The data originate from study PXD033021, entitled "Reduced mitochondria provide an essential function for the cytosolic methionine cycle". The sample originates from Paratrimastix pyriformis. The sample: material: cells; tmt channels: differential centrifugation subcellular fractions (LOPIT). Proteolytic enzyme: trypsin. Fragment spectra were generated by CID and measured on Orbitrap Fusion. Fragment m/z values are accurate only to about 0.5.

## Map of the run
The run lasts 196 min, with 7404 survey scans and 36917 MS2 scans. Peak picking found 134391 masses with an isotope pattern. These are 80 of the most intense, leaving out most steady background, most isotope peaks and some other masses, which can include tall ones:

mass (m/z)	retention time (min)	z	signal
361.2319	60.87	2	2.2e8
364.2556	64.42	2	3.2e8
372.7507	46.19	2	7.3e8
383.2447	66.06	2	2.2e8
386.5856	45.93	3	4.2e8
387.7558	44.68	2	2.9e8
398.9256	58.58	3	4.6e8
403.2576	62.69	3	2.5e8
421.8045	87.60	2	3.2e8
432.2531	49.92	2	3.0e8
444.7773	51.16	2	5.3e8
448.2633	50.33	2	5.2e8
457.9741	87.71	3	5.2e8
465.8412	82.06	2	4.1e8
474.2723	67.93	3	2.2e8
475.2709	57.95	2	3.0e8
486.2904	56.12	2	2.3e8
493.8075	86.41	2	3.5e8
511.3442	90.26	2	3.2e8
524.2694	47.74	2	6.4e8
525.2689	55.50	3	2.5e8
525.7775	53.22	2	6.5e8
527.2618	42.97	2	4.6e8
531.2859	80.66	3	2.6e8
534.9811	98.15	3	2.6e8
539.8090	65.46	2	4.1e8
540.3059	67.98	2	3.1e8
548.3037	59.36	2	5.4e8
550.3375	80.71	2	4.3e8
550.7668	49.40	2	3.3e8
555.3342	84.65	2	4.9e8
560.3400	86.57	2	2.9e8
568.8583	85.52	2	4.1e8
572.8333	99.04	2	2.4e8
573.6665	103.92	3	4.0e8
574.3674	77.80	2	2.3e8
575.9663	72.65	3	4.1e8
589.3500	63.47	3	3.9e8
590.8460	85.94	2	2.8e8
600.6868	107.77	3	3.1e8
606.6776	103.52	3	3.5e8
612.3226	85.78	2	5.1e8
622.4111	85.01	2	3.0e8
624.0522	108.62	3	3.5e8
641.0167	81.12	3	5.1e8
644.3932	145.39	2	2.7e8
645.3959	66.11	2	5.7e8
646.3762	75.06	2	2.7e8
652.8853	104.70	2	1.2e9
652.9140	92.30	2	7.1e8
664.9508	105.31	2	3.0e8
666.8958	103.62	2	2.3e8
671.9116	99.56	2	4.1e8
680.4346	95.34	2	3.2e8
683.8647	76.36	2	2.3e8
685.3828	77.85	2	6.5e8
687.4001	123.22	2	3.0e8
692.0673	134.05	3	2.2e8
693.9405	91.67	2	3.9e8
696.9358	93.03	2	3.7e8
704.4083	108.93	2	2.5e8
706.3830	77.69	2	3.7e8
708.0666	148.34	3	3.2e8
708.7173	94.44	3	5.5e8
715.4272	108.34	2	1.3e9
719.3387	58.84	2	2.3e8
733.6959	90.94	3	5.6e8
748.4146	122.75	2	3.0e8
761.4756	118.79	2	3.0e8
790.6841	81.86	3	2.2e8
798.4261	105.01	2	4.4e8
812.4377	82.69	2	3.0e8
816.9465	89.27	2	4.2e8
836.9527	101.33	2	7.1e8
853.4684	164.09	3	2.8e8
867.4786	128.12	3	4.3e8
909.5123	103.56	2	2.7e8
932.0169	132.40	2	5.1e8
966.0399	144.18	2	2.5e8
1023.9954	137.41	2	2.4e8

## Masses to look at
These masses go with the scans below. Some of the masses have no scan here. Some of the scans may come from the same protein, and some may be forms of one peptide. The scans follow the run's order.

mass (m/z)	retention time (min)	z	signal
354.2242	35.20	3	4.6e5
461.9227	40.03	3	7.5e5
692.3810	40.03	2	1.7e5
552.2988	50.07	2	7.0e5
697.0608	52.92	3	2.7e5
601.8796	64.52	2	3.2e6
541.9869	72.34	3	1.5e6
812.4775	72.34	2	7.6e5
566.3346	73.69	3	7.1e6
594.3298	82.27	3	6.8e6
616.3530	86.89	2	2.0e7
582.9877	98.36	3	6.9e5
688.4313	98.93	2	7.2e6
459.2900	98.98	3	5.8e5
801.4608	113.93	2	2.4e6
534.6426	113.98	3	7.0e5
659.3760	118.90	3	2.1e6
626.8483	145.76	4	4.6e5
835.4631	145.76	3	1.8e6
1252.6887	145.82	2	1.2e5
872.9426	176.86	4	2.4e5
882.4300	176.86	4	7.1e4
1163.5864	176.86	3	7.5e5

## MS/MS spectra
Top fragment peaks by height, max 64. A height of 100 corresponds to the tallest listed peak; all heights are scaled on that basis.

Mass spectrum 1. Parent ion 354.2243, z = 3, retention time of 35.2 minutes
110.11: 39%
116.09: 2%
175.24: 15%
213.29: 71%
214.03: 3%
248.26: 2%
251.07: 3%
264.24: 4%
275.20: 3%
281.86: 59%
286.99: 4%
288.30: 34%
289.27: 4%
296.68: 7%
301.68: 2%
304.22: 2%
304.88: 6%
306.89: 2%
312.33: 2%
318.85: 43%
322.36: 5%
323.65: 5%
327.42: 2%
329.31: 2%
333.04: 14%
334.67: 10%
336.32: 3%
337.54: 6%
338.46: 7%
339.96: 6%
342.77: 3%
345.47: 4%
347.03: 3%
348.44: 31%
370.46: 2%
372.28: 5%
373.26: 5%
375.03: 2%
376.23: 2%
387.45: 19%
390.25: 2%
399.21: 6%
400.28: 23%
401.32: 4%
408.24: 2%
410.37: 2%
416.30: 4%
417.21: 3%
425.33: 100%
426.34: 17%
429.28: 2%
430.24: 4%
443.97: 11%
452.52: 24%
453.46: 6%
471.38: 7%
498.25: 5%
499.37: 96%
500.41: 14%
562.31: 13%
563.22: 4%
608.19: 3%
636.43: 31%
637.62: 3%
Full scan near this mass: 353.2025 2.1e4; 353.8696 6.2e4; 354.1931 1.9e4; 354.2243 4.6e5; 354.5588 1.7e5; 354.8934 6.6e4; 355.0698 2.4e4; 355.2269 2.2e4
Sequences that fit:
- [TMT6plex]-GLVHHLR (confidence 99%)
From: Uncharacterized protein (PAPYR_9879, A0ABQ8UB17)
Matched peaks: 110.11 immonium H | 175.24 y(1) | 213.29 y(3)++ | 281.86 y(4)++ | 288.30 y(2) | 318.85 b(4)++ | 348.44 p-H2O+++ | 372.28 a(2) | 387.45 b(5)++ | 400.28 b(2) | 401.32 b(2) isotope | 408.24 y(3)-NH3 | 425.33 y(3) | 426.34 y(3) isotope | 443.97 b(6)++ | 471.38 a(3) | 499.37 b(3) | 500.41 b(3) isotope | 562.31 y(4) | 563.22 y(4) isotope | 636.43 b(4) | 637.62 b(4) isotope

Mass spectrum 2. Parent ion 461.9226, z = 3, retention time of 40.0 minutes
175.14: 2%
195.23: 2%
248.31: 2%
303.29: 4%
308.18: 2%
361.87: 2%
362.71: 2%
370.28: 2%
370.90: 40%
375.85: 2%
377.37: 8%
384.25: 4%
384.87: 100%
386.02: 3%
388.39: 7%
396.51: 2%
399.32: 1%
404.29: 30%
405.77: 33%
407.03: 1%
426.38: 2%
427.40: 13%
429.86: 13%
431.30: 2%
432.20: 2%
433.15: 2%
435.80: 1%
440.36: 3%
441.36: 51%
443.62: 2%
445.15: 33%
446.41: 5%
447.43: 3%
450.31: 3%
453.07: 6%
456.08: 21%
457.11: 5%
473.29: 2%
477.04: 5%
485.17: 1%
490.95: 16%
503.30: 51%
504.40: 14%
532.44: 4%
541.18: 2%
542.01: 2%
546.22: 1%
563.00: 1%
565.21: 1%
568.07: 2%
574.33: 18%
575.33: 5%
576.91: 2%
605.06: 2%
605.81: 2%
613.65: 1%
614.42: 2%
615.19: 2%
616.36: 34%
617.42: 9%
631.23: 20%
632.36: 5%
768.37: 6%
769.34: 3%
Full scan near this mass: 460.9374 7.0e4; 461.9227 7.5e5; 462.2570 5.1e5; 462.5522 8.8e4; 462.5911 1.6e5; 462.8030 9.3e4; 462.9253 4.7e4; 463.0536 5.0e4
Sequences that fit:
- [TMT6plex]-TNEGHLVTAGR (confidence 99%)
From: FAD-dependent oxidoreductase (PAPYR_1887, A0ABQ8UW21)
Matched peaks: 175.14 y(1) | 377.37 y(7)++ | 384.87 b(5)++ | 404.29 y(4) | 405.77 y(8)++ | 441.36 b(6)++ | 445.15 b(2) | 456.08 p-H2O+++ | 490.95 b(7)++ | 503.30 y(5) | 504.40 y(5) isotope | 574.33 b(3) | 575.33 b(3) isotope | 616.36 y(6) | 617.42 y(6) isotope | 631.23 b(4) | 632.36 b(4) isotope | 768.37 b(5) | 769.34 b(5) isotope

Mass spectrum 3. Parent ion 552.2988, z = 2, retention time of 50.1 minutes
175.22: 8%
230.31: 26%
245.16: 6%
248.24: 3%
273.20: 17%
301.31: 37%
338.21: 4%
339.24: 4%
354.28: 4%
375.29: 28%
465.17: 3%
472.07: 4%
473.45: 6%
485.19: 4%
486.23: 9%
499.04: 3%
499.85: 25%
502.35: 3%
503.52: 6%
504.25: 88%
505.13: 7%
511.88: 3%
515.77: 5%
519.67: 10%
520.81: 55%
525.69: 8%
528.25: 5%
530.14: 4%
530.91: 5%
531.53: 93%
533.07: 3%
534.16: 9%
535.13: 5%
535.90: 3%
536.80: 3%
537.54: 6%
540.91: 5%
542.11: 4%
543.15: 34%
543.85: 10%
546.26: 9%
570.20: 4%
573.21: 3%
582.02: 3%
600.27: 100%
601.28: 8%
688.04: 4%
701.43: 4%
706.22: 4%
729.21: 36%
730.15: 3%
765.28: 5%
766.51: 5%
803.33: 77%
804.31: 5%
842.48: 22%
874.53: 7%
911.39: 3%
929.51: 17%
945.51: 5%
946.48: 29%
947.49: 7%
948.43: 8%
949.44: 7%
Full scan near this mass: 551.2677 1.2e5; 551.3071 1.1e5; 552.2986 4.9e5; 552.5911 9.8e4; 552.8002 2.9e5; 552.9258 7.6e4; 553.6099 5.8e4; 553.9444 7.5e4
Sequences that fit:
- [TMT6plex]-APSDELSR (confidence 99%)
From: Uncharacterized protein (PAPYR_3081, A0ABQ8UNS4)
Matched peaks: 175.22 y(1) | 245.16 y(2)-NH3 | 273.20 a(1) | 301.31 b(1) | 375.29 y(3) | 485.19 b(3) | 486.23 y(4)-H2O | 504.25 y(4) | 505.13 y(4) isotope | 543.15 p-H2O++ | 600.27 b(4) | 601.28 b(4) isotope | 701.43 a(5) | 706.22 y(6) | 729.21 b(5) | 730.15 b(5) isotope | 803.33 y(7) | 804.31 y(7) isotope | 842.48 b(6) | 929.51 b(7)

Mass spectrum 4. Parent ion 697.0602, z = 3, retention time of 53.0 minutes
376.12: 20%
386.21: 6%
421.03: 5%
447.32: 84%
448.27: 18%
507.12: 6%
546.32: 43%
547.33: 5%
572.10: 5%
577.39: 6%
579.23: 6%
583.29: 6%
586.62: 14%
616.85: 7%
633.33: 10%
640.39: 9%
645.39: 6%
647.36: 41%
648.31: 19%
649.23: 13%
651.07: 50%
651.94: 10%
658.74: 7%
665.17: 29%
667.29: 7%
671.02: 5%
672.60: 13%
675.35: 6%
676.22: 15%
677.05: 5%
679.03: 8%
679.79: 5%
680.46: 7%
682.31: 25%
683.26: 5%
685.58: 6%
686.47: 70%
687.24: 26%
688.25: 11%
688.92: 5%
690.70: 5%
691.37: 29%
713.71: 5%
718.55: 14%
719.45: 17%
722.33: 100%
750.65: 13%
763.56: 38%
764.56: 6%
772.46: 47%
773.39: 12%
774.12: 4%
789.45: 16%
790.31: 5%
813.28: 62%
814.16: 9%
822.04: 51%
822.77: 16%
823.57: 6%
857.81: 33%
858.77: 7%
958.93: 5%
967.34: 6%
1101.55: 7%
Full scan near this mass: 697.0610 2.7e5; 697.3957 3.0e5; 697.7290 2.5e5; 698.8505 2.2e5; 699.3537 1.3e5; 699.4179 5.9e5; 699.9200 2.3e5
Sequences that fit:
- [TMT6plex]-RSTAPPSSSAEAATVAK[TMT6plex] (confidence 99%)
From: Uncharacterized protein (PAPYR_9879, A0ABQ8UB17)
Matched peaks: 376.12 y(1) | 386.21 b(1) | 447.32 y(2) | 448.27 y(2) isotope | 546.32 y(3) | 547.33 y(3) isotope | 586.62 b(10)++ | 645.39 b(4) | 647.36 y(4) | 648.31 y(4) isotope | 651.07 b(11)++ | 686.47 b(12)++ | 691.37 p-H2O+++ | 718.55 y(5) | 722.33 b(13)++ | 763.56 b(14)-H2O++ | 772.46 b(14)++ | 789.45 y(6) | 790.31 y(6) isotope | 822.04 b(15)++ | 857.81 b(16)++

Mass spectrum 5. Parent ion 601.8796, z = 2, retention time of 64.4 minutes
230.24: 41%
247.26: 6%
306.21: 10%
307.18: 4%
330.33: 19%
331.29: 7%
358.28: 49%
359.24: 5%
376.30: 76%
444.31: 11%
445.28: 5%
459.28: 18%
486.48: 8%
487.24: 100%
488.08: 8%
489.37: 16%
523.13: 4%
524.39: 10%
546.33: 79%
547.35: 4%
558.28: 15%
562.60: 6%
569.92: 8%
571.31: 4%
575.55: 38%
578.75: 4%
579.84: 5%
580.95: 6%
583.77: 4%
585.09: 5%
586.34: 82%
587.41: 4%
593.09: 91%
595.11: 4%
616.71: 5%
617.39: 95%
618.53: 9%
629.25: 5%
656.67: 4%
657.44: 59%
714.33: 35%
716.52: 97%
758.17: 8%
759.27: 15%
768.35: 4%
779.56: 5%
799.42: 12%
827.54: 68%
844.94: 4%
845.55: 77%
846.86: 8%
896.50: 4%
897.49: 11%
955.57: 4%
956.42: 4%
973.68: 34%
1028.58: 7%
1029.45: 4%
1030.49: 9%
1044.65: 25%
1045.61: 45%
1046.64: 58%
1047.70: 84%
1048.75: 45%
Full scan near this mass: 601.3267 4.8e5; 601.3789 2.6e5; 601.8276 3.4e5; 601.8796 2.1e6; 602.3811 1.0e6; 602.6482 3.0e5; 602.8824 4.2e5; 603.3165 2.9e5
Sequences that fit:
- [TMT6plex]-QEVAGIK[TMT6plex] (confidence 99%)
From: Uncharacterized protein (PAPYR_9879, A0ABQ8UB17)
Matched peaks: 330.33 a(1) | 358.28 b(1) | 376.30 y(1) | 459.28 a(2) | 487.24 b(2) | 488.08 b(2) isotope | 489.37 y(2) | 546.33 y(3) | 547.35 y(3) isotope | 558.28 a(3) | 586.34 b(3) | 587.41 b(3) isotope | 593.09 p-H2O++ | 617.39 y(4) | 618.53 y(4) isotope | 657.44 b(4) | 714.33 b(5) | 716.52 y(5) | 827.54 b(6) | 845.55 y(6)

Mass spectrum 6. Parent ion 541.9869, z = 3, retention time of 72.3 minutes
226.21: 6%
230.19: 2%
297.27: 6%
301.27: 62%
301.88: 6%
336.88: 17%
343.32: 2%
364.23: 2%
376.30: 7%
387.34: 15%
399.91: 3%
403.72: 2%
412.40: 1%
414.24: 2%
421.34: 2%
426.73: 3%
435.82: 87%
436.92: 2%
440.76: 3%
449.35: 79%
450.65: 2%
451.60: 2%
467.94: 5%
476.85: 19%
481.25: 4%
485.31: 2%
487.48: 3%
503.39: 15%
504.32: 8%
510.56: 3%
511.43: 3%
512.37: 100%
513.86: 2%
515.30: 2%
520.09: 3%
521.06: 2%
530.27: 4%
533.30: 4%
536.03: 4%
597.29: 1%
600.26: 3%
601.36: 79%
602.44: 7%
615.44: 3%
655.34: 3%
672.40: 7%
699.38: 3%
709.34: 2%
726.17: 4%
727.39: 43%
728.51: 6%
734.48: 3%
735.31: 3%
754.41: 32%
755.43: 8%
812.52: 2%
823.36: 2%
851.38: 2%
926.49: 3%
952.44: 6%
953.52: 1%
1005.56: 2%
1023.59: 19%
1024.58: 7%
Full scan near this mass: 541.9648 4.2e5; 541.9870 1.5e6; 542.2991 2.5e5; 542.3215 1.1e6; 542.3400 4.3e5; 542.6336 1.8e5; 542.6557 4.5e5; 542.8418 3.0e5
Sequences that fit:
- [TMT6plex]-IAEPSPQAPQK[TMT6plex] (confidence 99%)
From: FAD-dependent oxidoreductase (PAPYR_1887, A0ABQ8UW21)
Matched peaks: 301.27 y(3)++ | 336.88 y(4)++ | 343.32 b(1) | 376.30 y(1) | 414.24 b(2) | 449.35 y(6)++ | 476.85 b(7)++ | 503.39 b(8)-H2O++ | 504.32 y(2) | 512.37 b(8)++ | 515.30 a(3) | 601.36 y(3) | 602.44 y(3) isotope | 655.34 y(4)-NH3 | 672.40 y(4) | 709.34 b(5)-H2O | 727.39 b(5) | 728.51 b(5) isotope | 952.44 b(7) | 953.52 b(7) isotope | 1005.56 b(8)-H2O | 1023.59 b(8) | 1024.58 b(8) isotope

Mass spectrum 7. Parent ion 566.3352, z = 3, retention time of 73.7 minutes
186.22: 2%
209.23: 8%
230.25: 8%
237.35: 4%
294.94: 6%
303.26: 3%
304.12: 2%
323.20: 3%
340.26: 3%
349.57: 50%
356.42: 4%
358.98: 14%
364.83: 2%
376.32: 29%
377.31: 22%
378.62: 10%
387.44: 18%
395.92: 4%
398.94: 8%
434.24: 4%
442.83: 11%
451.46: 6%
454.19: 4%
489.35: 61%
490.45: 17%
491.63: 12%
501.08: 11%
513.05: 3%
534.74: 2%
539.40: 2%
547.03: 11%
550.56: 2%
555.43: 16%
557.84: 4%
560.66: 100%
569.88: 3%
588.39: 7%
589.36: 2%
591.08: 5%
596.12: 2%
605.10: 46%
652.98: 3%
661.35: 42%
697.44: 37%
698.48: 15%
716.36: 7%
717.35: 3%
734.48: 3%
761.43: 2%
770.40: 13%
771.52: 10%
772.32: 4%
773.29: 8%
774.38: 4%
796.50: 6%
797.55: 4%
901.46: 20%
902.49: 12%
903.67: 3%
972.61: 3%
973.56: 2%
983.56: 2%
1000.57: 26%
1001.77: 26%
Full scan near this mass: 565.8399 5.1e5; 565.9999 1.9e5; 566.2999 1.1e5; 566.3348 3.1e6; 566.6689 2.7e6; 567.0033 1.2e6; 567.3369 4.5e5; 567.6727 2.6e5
Sequences that fit:
- [TMT6plex]-FPNQGQVHALK[TMT6plex] (confidence 99%)
From: FAD-dependent oxidoreductase (PAPYR_1887, A0ABQ8UW21)
Matched peaks: 349.57 y(4)++ | 376.32 y(1) | 387.44 b(5)++ | 398.94 y(5)++ | 451.46 b(6)++ | 489.35 y(2) | 490.45 y(2) isotope | 501.08 b(7)++ | 555.43 y(8)++ | 560.66 p-H2O+++ | 588.39 b(3) | 589.36 b(3) isotope | 605.10 b(9)++ | 661.35 b(10)++ or y(10)++ | 697.44 y(4) | 698.48 y(4) isotope | 716.36 b(4) | 717.35 b(4) isotope | 796.50 y(5) | 797.55 y(5) isotope | 901.46 b(6) | 902.49 b(6) isotope | 983.56 b(7)-NH3 | 1000.57 b(7)

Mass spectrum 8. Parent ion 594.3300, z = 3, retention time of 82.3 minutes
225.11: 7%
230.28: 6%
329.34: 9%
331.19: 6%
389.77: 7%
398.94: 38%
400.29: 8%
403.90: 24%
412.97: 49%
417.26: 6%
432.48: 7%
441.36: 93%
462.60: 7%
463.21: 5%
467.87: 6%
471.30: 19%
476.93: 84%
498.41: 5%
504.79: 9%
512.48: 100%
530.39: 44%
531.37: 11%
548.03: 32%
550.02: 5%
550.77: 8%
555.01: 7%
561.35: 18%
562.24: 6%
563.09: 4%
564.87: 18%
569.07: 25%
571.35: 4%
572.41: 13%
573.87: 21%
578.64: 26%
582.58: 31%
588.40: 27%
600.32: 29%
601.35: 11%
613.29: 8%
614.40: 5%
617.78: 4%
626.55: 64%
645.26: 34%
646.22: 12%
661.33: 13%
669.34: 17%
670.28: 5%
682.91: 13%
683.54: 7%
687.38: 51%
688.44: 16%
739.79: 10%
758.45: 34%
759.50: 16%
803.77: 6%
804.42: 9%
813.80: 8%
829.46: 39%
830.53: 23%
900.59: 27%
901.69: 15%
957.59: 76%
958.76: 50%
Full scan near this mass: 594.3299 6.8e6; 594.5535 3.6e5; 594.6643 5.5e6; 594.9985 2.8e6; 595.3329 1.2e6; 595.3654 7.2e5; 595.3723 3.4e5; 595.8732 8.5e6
Sequences that fit:
- [TMT6plex]-VAAESHGAAIDLIER (confidence 99%)
From: FAD-dependent oxidoreductase (PAPYR_1887, A0ABQ8UW21)
Matched peaks: 329.34 b(1) | 400.29 b(2) | 412.97 b(6)++ | 417.26 y(3) | 441.36 b(7)++ | 467.87 b(8)-H2O++ | 471.30 b(3) | 476.93 b(8)++ | 512.48 b(9)++ | 530.39 y(4) | 531.37 y(4) isotope | 548.03 y(10)++ | 569.07 b(10)++ | 588.40 p-H2O+++ | 600.32 b(4) | 601.35 b(4) isotope | 626.55 b(11)++ | 645.26 y(5) | 646.22 y(5) isotope | 669.34 b(5)-H2O | 670.28 b(5)-H2O isotope | 682.91 b(12)++ | 687.38 b(5) | 688.44 b(5) isotope | 739.79 b(13)++ | 758.45 y(6) | 759.50 y(6) isotope | 804.42 b(14)++ | 829.46 y(7) | 830.53 y(7) isotope | 900.59 y(8) | 901.69 y(8) isotope | 957.59 y(9) | 958.76 y(9) isotope

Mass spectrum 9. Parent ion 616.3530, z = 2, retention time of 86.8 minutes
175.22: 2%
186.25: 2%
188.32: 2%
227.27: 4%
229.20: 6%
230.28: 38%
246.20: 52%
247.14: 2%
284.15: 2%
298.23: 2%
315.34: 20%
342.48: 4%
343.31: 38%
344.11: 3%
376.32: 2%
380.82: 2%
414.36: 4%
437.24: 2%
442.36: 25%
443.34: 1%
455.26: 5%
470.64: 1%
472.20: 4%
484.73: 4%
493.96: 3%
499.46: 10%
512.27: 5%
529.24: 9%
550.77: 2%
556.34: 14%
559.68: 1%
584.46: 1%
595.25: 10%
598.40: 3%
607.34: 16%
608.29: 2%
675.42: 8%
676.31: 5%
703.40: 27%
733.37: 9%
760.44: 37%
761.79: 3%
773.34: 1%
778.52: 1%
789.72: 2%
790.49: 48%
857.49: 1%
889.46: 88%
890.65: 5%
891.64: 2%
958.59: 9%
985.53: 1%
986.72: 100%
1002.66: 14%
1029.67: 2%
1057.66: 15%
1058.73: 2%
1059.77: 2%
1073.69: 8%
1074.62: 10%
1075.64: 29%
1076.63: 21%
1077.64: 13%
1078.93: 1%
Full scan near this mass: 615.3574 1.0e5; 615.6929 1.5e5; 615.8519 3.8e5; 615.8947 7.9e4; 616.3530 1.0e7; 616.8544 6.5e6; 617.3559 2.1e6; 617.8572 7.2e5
Sequences that fit:
- [TMT6plex]-IVGGFGPEAR (confidence 99%)
From: NAD+ synthase (PAPYR_668, A0ABQ8UYM3)
Matched peaks: 229.20 y(2)-NH3 | 246.20 y(2) | 315.34 a(1) | 343.31 b(1) | 414.36 a(2) | 442.36 b(2) | 443.34 b(2) isotope | 455.26 y(4)-NH3 | 472.20 y(4) | 499.46 b(3) | 512.27 y(5)-NH3 | 529.24 y(5) | 556.34 b(4) | 607.34 p-H2O++ | 675.42 a(5) | 703.40 b(5) | 733.37 y(7) | 760.44 b(6) | 790.49 y(8) | 857.49 b(7) | 889.46 y(9) | 890.65 y(9) isotope | 958.59 a(8) | 986.72 b(8) | 1057.66 b(9) | 1058.73 b(9) isotope

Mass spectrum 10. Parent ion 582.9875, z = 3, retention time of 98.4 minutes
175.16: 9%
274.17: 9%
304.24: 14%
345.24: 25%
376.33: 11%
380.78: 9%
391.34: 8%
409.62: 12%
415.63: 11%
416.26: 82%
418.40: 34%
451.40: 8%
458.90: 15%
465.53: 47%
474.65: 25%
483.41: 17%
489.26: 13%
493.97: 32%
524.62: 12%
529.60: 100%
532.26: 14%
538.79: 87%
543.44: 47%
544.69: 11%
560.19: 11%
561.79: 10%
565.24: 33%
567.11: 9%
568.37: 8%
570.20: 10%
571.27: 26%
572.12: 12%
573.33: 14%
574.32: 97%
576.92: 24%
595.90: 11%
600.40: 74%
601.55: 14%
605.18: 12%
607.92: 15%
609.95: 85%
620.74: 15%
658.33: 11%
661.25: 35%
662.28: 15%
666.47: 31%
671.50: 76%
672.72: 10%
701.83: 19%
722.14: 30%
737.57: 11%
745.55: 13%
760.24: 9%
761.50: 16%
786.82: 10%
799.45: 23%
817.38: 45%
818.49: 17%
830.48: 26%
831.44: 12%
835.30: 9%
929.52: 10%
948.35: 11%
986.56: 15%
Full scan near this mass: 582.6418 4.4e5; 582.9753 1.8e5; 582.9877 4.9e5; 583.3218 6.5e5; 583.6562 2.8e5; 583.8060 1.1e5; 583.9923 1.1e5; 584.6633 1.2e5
Sequences that fit:
- PQELHTELQAALAAVR (confidence 99%)
From: NAD+ synthase (PAPYR_668, A0ABQ8UYM3)
Matched peaks: 175.16 y(1) | 274.17 y(2) | 345.24 y(3) | 416.26 y(4) | 418.40 b(7)++ | 538.79 b(9)++ | 574.32 b(10)++ | 600.40 y(6) | 601.55 y(6) isotope | 609.95 b(11)++ | 666.47 b(12)++ | 671.50 y(7) | 701.83 b(13)++ | 737.57 b(14)++ | 761.50 y(14)++ | 799.45 y(8) | 817.38 b(7)-H2O | 818.49 b(7)-H2O isotope

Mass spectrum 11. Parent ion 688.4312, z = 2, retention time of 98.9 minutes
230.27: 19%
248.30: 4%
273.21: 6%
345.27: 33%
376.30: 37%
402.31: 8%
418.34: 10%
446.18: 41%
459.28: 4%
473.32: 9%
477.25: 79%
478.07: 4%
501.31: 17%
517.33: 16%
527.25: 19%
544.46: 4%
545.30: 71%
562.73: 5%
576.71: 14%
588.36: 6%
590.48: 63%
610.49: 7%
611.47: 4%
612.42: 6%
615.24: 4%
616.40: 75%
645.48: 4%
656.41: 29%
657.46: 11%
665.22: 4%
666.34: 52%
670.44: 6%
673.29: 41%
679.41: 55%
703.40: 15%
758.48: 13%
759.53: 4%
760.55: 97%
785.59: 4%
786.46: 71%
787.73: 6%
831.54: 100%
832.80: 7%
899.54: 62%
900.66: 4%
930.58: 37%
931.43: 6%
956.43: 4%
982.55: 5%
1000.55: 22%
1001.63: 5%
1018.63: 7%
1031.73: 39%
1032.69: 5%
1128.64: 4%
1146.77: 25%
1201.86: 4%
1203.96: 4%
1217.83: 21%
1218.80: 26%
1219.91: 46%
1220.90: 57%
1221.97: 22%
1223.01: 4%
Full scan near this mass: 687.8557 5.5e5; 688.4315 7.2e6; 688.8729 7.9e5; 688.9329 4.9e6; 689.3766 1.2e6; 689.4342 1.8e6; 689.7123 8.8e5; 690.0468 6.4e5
Sequences that fit:
- [TMT6plex]-DTVAGLITK[TMT6plex] (confidence 99%)
From: Uncharacterized protein (PAPYR_9879, A0ABQ8UB17)
Matched peaks: 345.27 b(1) | 376.30 y(1) | 418.34 a(2) | 446.18 b(2) | 459.28 y(2)-H2O | 477.25 y(2) | 478.07 y(2) isotope | 517.33 a(3) | 527.25 b(3)-H2O | 545.30 b(3) | 588.36 a(4) | 590.48 y(3) | 616.40 b(4) | 673.29 b(5) | 679.41 p-H2O++ | 703.40 y(4) | 758.48 a(6) | 760.55 y(5) | 786.46 b(6) | 831.54 y(6) | 899.54 b(7) | 900.66 b(7) isotope | 930.58 y(7) | 931.43 y(7) isotope | 982.55 b(8)-H2O | 1000.55 b(8) | 1001.63 b(8) isotope | 1031.73 y(8) | 1032.69 y(8) isotope

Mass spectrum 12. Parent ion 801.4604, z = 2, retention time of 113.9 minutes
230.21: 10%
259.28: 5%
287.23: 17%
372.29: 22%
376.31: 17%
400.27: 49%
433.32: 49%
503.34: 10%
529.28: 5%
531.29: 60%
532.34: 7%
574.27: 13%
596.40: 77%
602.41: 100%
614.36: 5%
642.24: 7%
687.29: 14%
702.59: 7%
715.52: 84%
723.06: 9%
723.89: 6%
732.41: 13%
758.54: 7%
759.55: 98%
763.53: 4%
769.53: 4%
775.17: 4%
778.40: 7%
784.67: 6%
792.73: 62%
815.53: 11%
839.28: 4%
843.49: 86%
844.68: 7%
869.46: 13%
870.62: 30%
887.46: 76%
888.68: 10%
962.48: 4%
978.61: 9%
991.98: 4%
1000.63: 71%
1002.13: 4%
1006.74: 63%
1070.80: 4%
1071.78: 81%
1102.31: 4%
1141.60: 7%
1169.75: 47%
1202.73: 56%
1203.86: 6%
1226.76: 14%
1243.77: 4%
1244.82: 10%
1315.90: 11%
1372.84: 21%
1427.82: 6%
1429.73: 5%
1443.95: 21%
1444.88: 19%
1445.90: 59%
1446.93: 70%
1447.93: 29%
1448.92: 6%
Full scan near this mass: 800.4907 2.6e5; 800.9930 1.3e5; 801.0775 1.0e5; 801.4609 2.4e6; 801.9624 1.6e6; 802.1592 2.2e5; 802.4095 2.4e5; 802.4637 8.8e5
Sequences that fit:
- [TMT6plex]-GLMALQYYGK[TMT6plex] (confidence 99%)
From: Uncharacterized protein (PAPYR_9879, A0ABQ8UB17)
Matched peaks: 259.28 a(1) | 287.23 b(1) | 372.29 a(2) | 376.31 y(1) | 400.27 b(2) | 433.32 y(2) | 503.34 a(3) | 531.29 b(3) | 532.34 b(3) isotope | 574.27 a(4) | 596.40 y(3) | 602.41 b(4) | 715.52 b(5) | 759.55 y(4) | 792.73 p-H2O++ | 815.53 a(6) | 843.49 b(6) | 844.68 b(6) isotope | 887.46 y(5) | 978.61 a(7) | 1000.63 y(6) | 1006.74 b(7) | 1071.78 y(7) | 1141.60 a(8) | 1169.75 b(8) | 1202.73 y(8) | 1203.86 y(8) isotope | 1226.76 b(9) | 1315.90 y(9)

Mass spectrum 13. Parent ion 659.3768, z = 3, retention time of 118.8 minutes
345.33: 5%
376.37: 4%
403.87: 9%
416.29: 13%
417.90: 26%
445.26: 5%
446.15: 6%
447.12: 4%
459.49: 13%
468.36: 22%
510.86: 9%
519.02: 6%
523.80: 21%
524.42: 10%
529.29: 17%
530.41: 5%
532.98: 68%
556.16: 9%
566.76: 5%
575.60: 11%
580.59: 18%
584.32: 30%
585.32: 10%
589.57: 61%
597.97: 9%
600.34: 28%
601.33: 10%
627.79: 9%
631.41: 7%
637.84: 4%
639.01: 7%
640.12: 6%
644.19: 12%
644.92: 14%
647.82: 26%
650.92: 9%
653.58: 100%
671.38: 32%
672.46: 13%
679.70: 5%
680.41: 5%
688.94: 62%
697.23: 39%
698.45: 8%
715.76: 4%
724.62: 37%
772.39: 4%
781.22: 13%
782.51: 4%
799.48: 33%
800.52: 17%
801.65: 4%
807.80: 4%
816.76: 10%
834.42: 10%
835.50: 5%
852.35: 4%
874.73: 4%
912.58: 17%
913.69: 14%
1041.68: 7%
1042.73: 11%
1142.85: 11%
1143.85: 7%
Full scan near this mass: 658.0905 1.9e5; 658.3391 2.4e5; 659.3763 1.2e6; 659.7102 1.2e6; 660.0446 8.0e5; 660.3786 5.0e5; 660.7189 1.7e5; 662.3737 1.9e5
Relative to scan 10, the neutral mass is about 229.17 Da heavier. Recurring here: scan 10's y(3), y(4), y(6), y(7) and y(8). Shifted by that mass, divided by the ion's charge: scan 10's b(7)++ to 532.98, b(10)++ to 688.94, b(11)++ to 724.62, b(12)++ to 781.22.
Sequences that fit:
- [TMT6plex]-PQELHTELQAALAAVR (confidence 99%)
From: NAD+ synthase (PAPYR_668, A0ABQ8UYM3)
Matched peaks: 345.33 y(3) | 416.29 y(4) | 417.90 b(5)++ | 468.36 b(6)++ | 529.29 y(5) | 530.41 y(5) isotope | 532.98 b(7)++ | 584.32 b(3) | 585.32 b(3) isotope | 589.57 b(8)++ | 600.34 y(6) | 601.33 y(6) isotope | 631.41 y(12)-H2O++ | 671.38 y(7) | 672.46 y(7) isotope | 688.94 b(10)++ | 697.23 y(13)++ | 724.62 b(11)++ | 781.22 b(12)++ | 799.48 y(8) | 800.52 y(8) isotope | 816.76 b(13)++ or y(15)-H2O++ | 834.42 b(5) | 835.50 b(5) isotope | 912.58 y(9) | 1041.68 y(10)

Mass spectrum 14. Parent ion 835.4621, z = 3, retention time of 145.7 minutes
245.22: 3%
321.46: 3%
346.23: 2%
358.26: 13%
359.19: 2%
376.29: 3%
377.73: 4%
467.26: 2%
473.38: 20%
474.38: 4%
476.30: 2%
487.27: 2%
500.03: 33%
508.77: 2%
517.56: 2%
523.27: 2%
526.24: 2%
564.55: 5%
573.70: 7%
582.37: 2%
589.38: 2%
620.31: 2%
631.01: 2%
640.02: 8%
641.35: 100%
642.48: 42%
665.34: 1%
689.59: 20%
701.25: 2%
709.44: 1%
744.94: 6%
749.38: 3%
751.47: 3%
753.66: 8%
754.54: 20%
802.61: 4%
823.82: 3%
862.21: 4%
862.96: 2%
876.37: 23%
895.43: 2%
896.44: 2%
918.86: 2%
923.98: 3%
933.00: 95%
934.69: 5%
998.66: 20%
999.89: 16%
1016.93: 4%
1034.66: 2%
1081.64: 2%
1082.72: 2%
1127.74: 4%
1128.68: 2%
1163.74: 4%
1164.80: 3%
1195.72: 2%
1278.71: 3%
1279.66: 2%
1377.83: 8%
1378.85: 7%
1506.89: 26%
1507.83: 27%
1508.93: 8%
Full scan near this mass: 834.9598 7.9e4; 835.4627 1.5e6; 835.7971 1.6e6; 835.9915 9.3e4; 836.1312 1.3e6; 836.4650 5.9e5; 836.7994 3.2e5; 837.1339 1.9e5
Sequences that fit:
- [TMT6plex]-QVYELATEDVEPFLPAPK[TMT6plex] (confidence 99%)
From: Uncharacterized protein (PAPYR_9879, A0ABQ8UB17)
Matched peaks: 321.46 y(4)++ | 358.26 b(1) | 359.19 b(1) isotope | 376.29 y(1) | 377.73 y(5)++ | 473.38 y(2) | 474.38 y(2) isotope | 500.03 y(7)++ | 564.55 y(8)++ | 640.02 b(9)++ | 641.35 y(4) | 642.48 y(4) isotope | 689.59 b(10)++ | 744.94 b(11)-H2O++ | 749.38 b(4) | 753.66 b(11)++ | 754.54 y(5) | 802.61 b(12)++ | 876.37 b(13)++ | 998.66 y(7) | 1034.66 b(7) | 1127.74 y(8) | 1128.68 y(8) isotope | 1163.74 b(8) | 1164.80 b(8) isotope | 1278.71 b(9) | 1279.66 b(9) isotope | 1377.83 b(10) | 1378.85 b(10) isotope | 1506.89 b(11) | 1507.83 b(11) isotope

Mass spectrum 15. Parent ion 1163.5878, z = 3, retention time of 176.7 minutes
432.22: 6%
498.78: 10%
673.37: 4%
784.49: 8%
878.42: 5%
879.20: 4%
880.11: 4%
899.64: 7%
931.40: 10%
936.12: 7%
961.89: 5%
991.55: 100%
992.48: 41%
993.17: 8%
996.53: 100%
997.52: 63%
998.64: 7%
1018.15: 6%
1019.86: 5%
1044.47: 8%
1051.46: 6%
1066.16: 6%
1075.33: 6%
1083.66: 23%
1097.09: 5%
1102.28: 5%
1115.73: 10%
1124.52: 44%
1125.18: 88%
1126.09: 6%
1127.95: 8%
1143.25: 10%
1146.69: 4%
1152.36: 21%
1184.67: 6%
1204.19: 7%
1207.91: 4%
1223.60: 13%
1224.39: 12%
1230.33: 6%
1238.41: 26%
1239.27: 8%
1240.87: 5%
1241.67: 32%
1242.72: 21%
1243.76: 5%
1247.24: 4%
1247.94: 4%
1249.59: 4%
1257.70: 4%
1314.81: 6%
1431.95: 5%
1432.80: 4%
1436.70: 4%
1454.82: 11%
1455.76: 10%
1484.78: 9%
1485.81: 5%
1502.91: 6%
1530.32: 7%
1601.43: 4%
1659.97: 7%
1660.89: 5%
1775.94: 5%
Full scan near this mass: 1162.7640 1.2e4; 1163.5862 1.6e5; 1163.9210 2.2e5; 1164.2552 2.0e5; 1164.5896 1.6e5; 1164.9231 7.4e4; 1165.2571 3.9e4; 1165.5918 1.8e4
Sequences that fit:
- [TMT6plex]-VTDDFAIPETLDLDFINVGTSPPEQLC[Carbamidomethyl]PR (confidence 99%)
From: Uncharacterized protein (PAPYR_9879, A0ABQ8UB17)
Matched peaks: 432.22 y(3) | 498.78 y(8)++ | 673.37 y(5) | 784.49 y(14)++ or y(6)-H2O | 878.42 b(6) | 899.64 y(7) | 991.55 b(7) | 992.48 b(7) isotope | 996.53 y(8) | 997.52 y(8) isotope | 1018.15 b(16)++ | 1066.16 b(17)-H2O++ | 1075.33 b(17)++ | 1083.66 y(9) | 1115.73 b(18)-H2O++ | 1124.52 b(18)++ | 1184.67 y(10) | 1223.60 y(11)-H2O | 1238.41 b(21)-H2O++ | 1241.67 y(11) | 1242.72 y(11) isotope | 1247.24 b(21)++ | 1249.59 y(22)++ | 1431.95 b(11) | 1432.80 b(11) isotope | 1436.70 y(13)-H2O | 1454.82 y(13) | 1455.76 y(13) isotope | 1530.32 y(27)++ | 1659.97 b(13) | 1660.89 b(13) isotope

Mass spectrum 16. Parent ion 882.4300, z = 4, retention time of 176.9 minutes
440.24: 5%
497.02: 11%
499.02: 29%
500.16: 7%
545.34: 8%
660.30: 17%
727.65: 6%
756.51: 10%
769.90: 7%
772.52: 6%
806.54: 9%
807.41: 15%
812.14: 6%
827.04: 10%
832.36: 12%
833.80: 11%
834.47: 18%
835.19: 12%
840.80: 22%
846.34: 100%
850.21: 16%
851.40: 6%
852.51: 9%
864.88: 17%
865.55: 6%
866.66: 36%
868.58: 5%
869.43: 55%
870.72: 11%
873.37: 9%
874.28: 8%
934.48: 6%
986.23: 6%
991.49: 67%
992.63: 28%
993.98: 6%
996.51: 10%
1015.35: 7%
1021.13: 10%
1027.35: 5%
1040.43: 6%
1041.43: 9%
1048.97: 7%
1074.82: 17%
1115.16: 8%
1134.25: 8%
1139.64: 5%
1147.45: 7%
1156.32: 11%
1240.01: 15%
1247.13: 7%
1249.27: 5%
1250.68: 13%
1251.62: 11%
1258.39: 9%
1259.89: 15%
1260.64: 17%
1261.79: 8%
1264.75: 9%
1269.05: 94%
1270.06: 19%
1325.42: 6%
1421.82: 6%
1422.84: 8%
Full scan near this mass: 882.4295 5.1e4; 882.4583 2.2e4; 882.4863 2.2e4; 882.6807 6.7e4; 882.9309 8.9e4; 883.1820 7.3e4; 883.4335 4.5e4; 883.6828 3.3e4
Sequences that fit:
- [TMT6plex]-VTDDFAIPETLDLDFINVGTSPPEQLC[Carbamidomethyl]PR and a calcium ion in place of two protons (+37.947 Da), position not fixed by the fragments (confidence 40%)
From: Uncharacterized protein (PAPYR_9879, A0ABQ8UB17), if the peptide is right
Matched peaks: 499.02 y(8)++ | 660.30 b(4) | 807.41 b(5) | 934.48 y(16)++ | 991.49 b(7) | 992.63 b(7) isotope | 996.51 y(8) | 1269.05 y(22)++ | 1325.42 y(23)++

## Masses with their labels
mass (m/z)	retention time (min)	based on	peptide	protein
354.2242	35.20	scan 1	[TMT6plex]-GLVHHLR	Uncharacterized protein (A0ABQ8UB17)
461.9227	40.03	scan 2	[TMT6plex]-TNEGHLVTAGR	FAD-dependent oxidoreductase (A0ABQ8UW21)
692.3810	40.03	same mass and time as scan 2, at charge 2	[TMT6plex]-TNEGHLVTAGR	FAD-dependent oxidoreductase (A0ABQ8UW21)
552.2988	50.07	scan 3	[TMT6plex]-APSDELSR	Uncharacterized protein (A0ABQ8UNS4)
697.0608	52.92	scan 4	[TMT6plex]-RSTAPPSSSAEAATVAK[TMT6plex]	Uncharacterized protein (A0ABQ8UB17)
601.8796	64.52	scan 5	[TMT6plex]-QEVAGIK[TMT6plex]	Uncharacterized protein (A0ABQ8UB17)
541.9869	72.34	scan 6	[TMT6plex]-IAEPSPQAPQK[TMT6plex]	FAD-dependent oxidoreductase (A0ABQ8UW21)
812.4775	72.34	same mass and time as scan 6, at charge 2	[TMT6plex]-IAEPSPQAPQK[TMT6plex]	FAD-dependent oxidoreductase (A0ABQ8UW21)
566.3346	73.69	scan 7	[TMT6plex]-FPNQGQVHALK[TMT6plex]	FAD-dependent oxidoreductase (A0ABQ8UW21)
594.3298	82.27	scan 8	[TMT6plex]-VAAESHGAAIDLIER	FAD-dependent oxidoreductase (A0ABQ8UW21)
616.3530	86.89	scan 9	[TMT6plex]-IVGGFGPEAR	NAD+ synthase (A0ABQ8UYM3)
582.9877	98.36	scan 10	PQELHTELQAALAAVR	NAD+ synthase (A0ABQ8UYM3)
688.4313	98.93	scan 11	[TMT6plex]-DTVAGLITK[TMT6plex]	Uncharacterized protein (A0ABQ8UB17)
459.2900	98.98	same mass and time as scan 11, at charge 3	[TMT6plex]-DTVAGLITK[TMT6plex]	Uncharacterized protein (A0ABQ8UB17)
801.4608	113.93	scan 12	[TMT6plex]-GLMALQYYGK[TMT6plex]	Uncharacterized protein (A0ABQ8UB17)
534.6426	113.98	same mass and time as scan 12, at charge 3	[TMT6plex]-GLMALQYYGK[TMT6plex]	Uncharacterized protein (A0ABQ8UB17)
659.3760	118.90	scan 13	[TMT6plex]-PQELHTELQAALAAVR	NAD+ synthase (A0ABQ8UYM3)
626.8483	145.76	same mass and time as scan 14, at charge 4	[TMT6plex]-QVYELATEDVEPFLPAPK[TMT6plex]	Uncharacterized protein (A0ABQ8UB17)
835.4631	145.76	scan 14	[TMT6plex]-QVYELATEDVEPFLPAPK[TMT6plex]	Uncharacterized protein (A0ABQ8UB17)
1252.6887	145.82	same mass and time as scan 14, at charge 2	[TMT6plex]-QVYELATEDVEPFLPAPK[TMT6plex]	Uncharacterized protein (A0ABQ8UB17)
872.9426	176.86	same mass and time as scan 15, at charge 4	[TMT6plex]-VTDDFAIPETLDLDFINVGTSPPEQLC[Carbamidomethyl]PR	Uncharacterized protein (A0ABQ8UB17)
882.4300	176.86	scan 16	[TMT6plex]-VTDDFAIPETLDLDFINVGTSPPEQLC[Carbamidomethyl]PR, carrying a calcium ion in place of two protons (+37.947 Da) at an undetermined site (only a guess)	Uncharacterized protein (A0ABQ8UB17), if the peptide is right
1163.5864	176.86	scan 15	[TMT6plex]-VTDDFAIPETLDLDFINVGTSPPEQLC[Carbamidomethyl]PR	Uncharacterized protein (A0ABQ8UB17)

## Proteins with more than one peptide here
- Scans 1, 4, 5, 11, 12, 14 and 15: 7 peptides of Uncharacterized protein (PAPYR_9879, A0ABQ8UB17). These scans cover residues 210-238, 324-330, 360-377, 626-642, 739-747, 752-761 and 816-822 of its 867 residues. Scan 16 may belong here too.
- Scans 2, 6, 7 and 8: 4 peptides of FAD-dependent oxidoreductase (PAPYR_1887, A0ABQ8UW21). These scans cover residues 178-188, 296-310, 371-381 and 416-426 of its 716 residues.
- Scans 9, 10 and 13: 2 peptides of NAD+ synthase (PAPYR_668, A0ABQ8UYM3). These scans cover residues 2-17 and 255-264 of its 298 residues.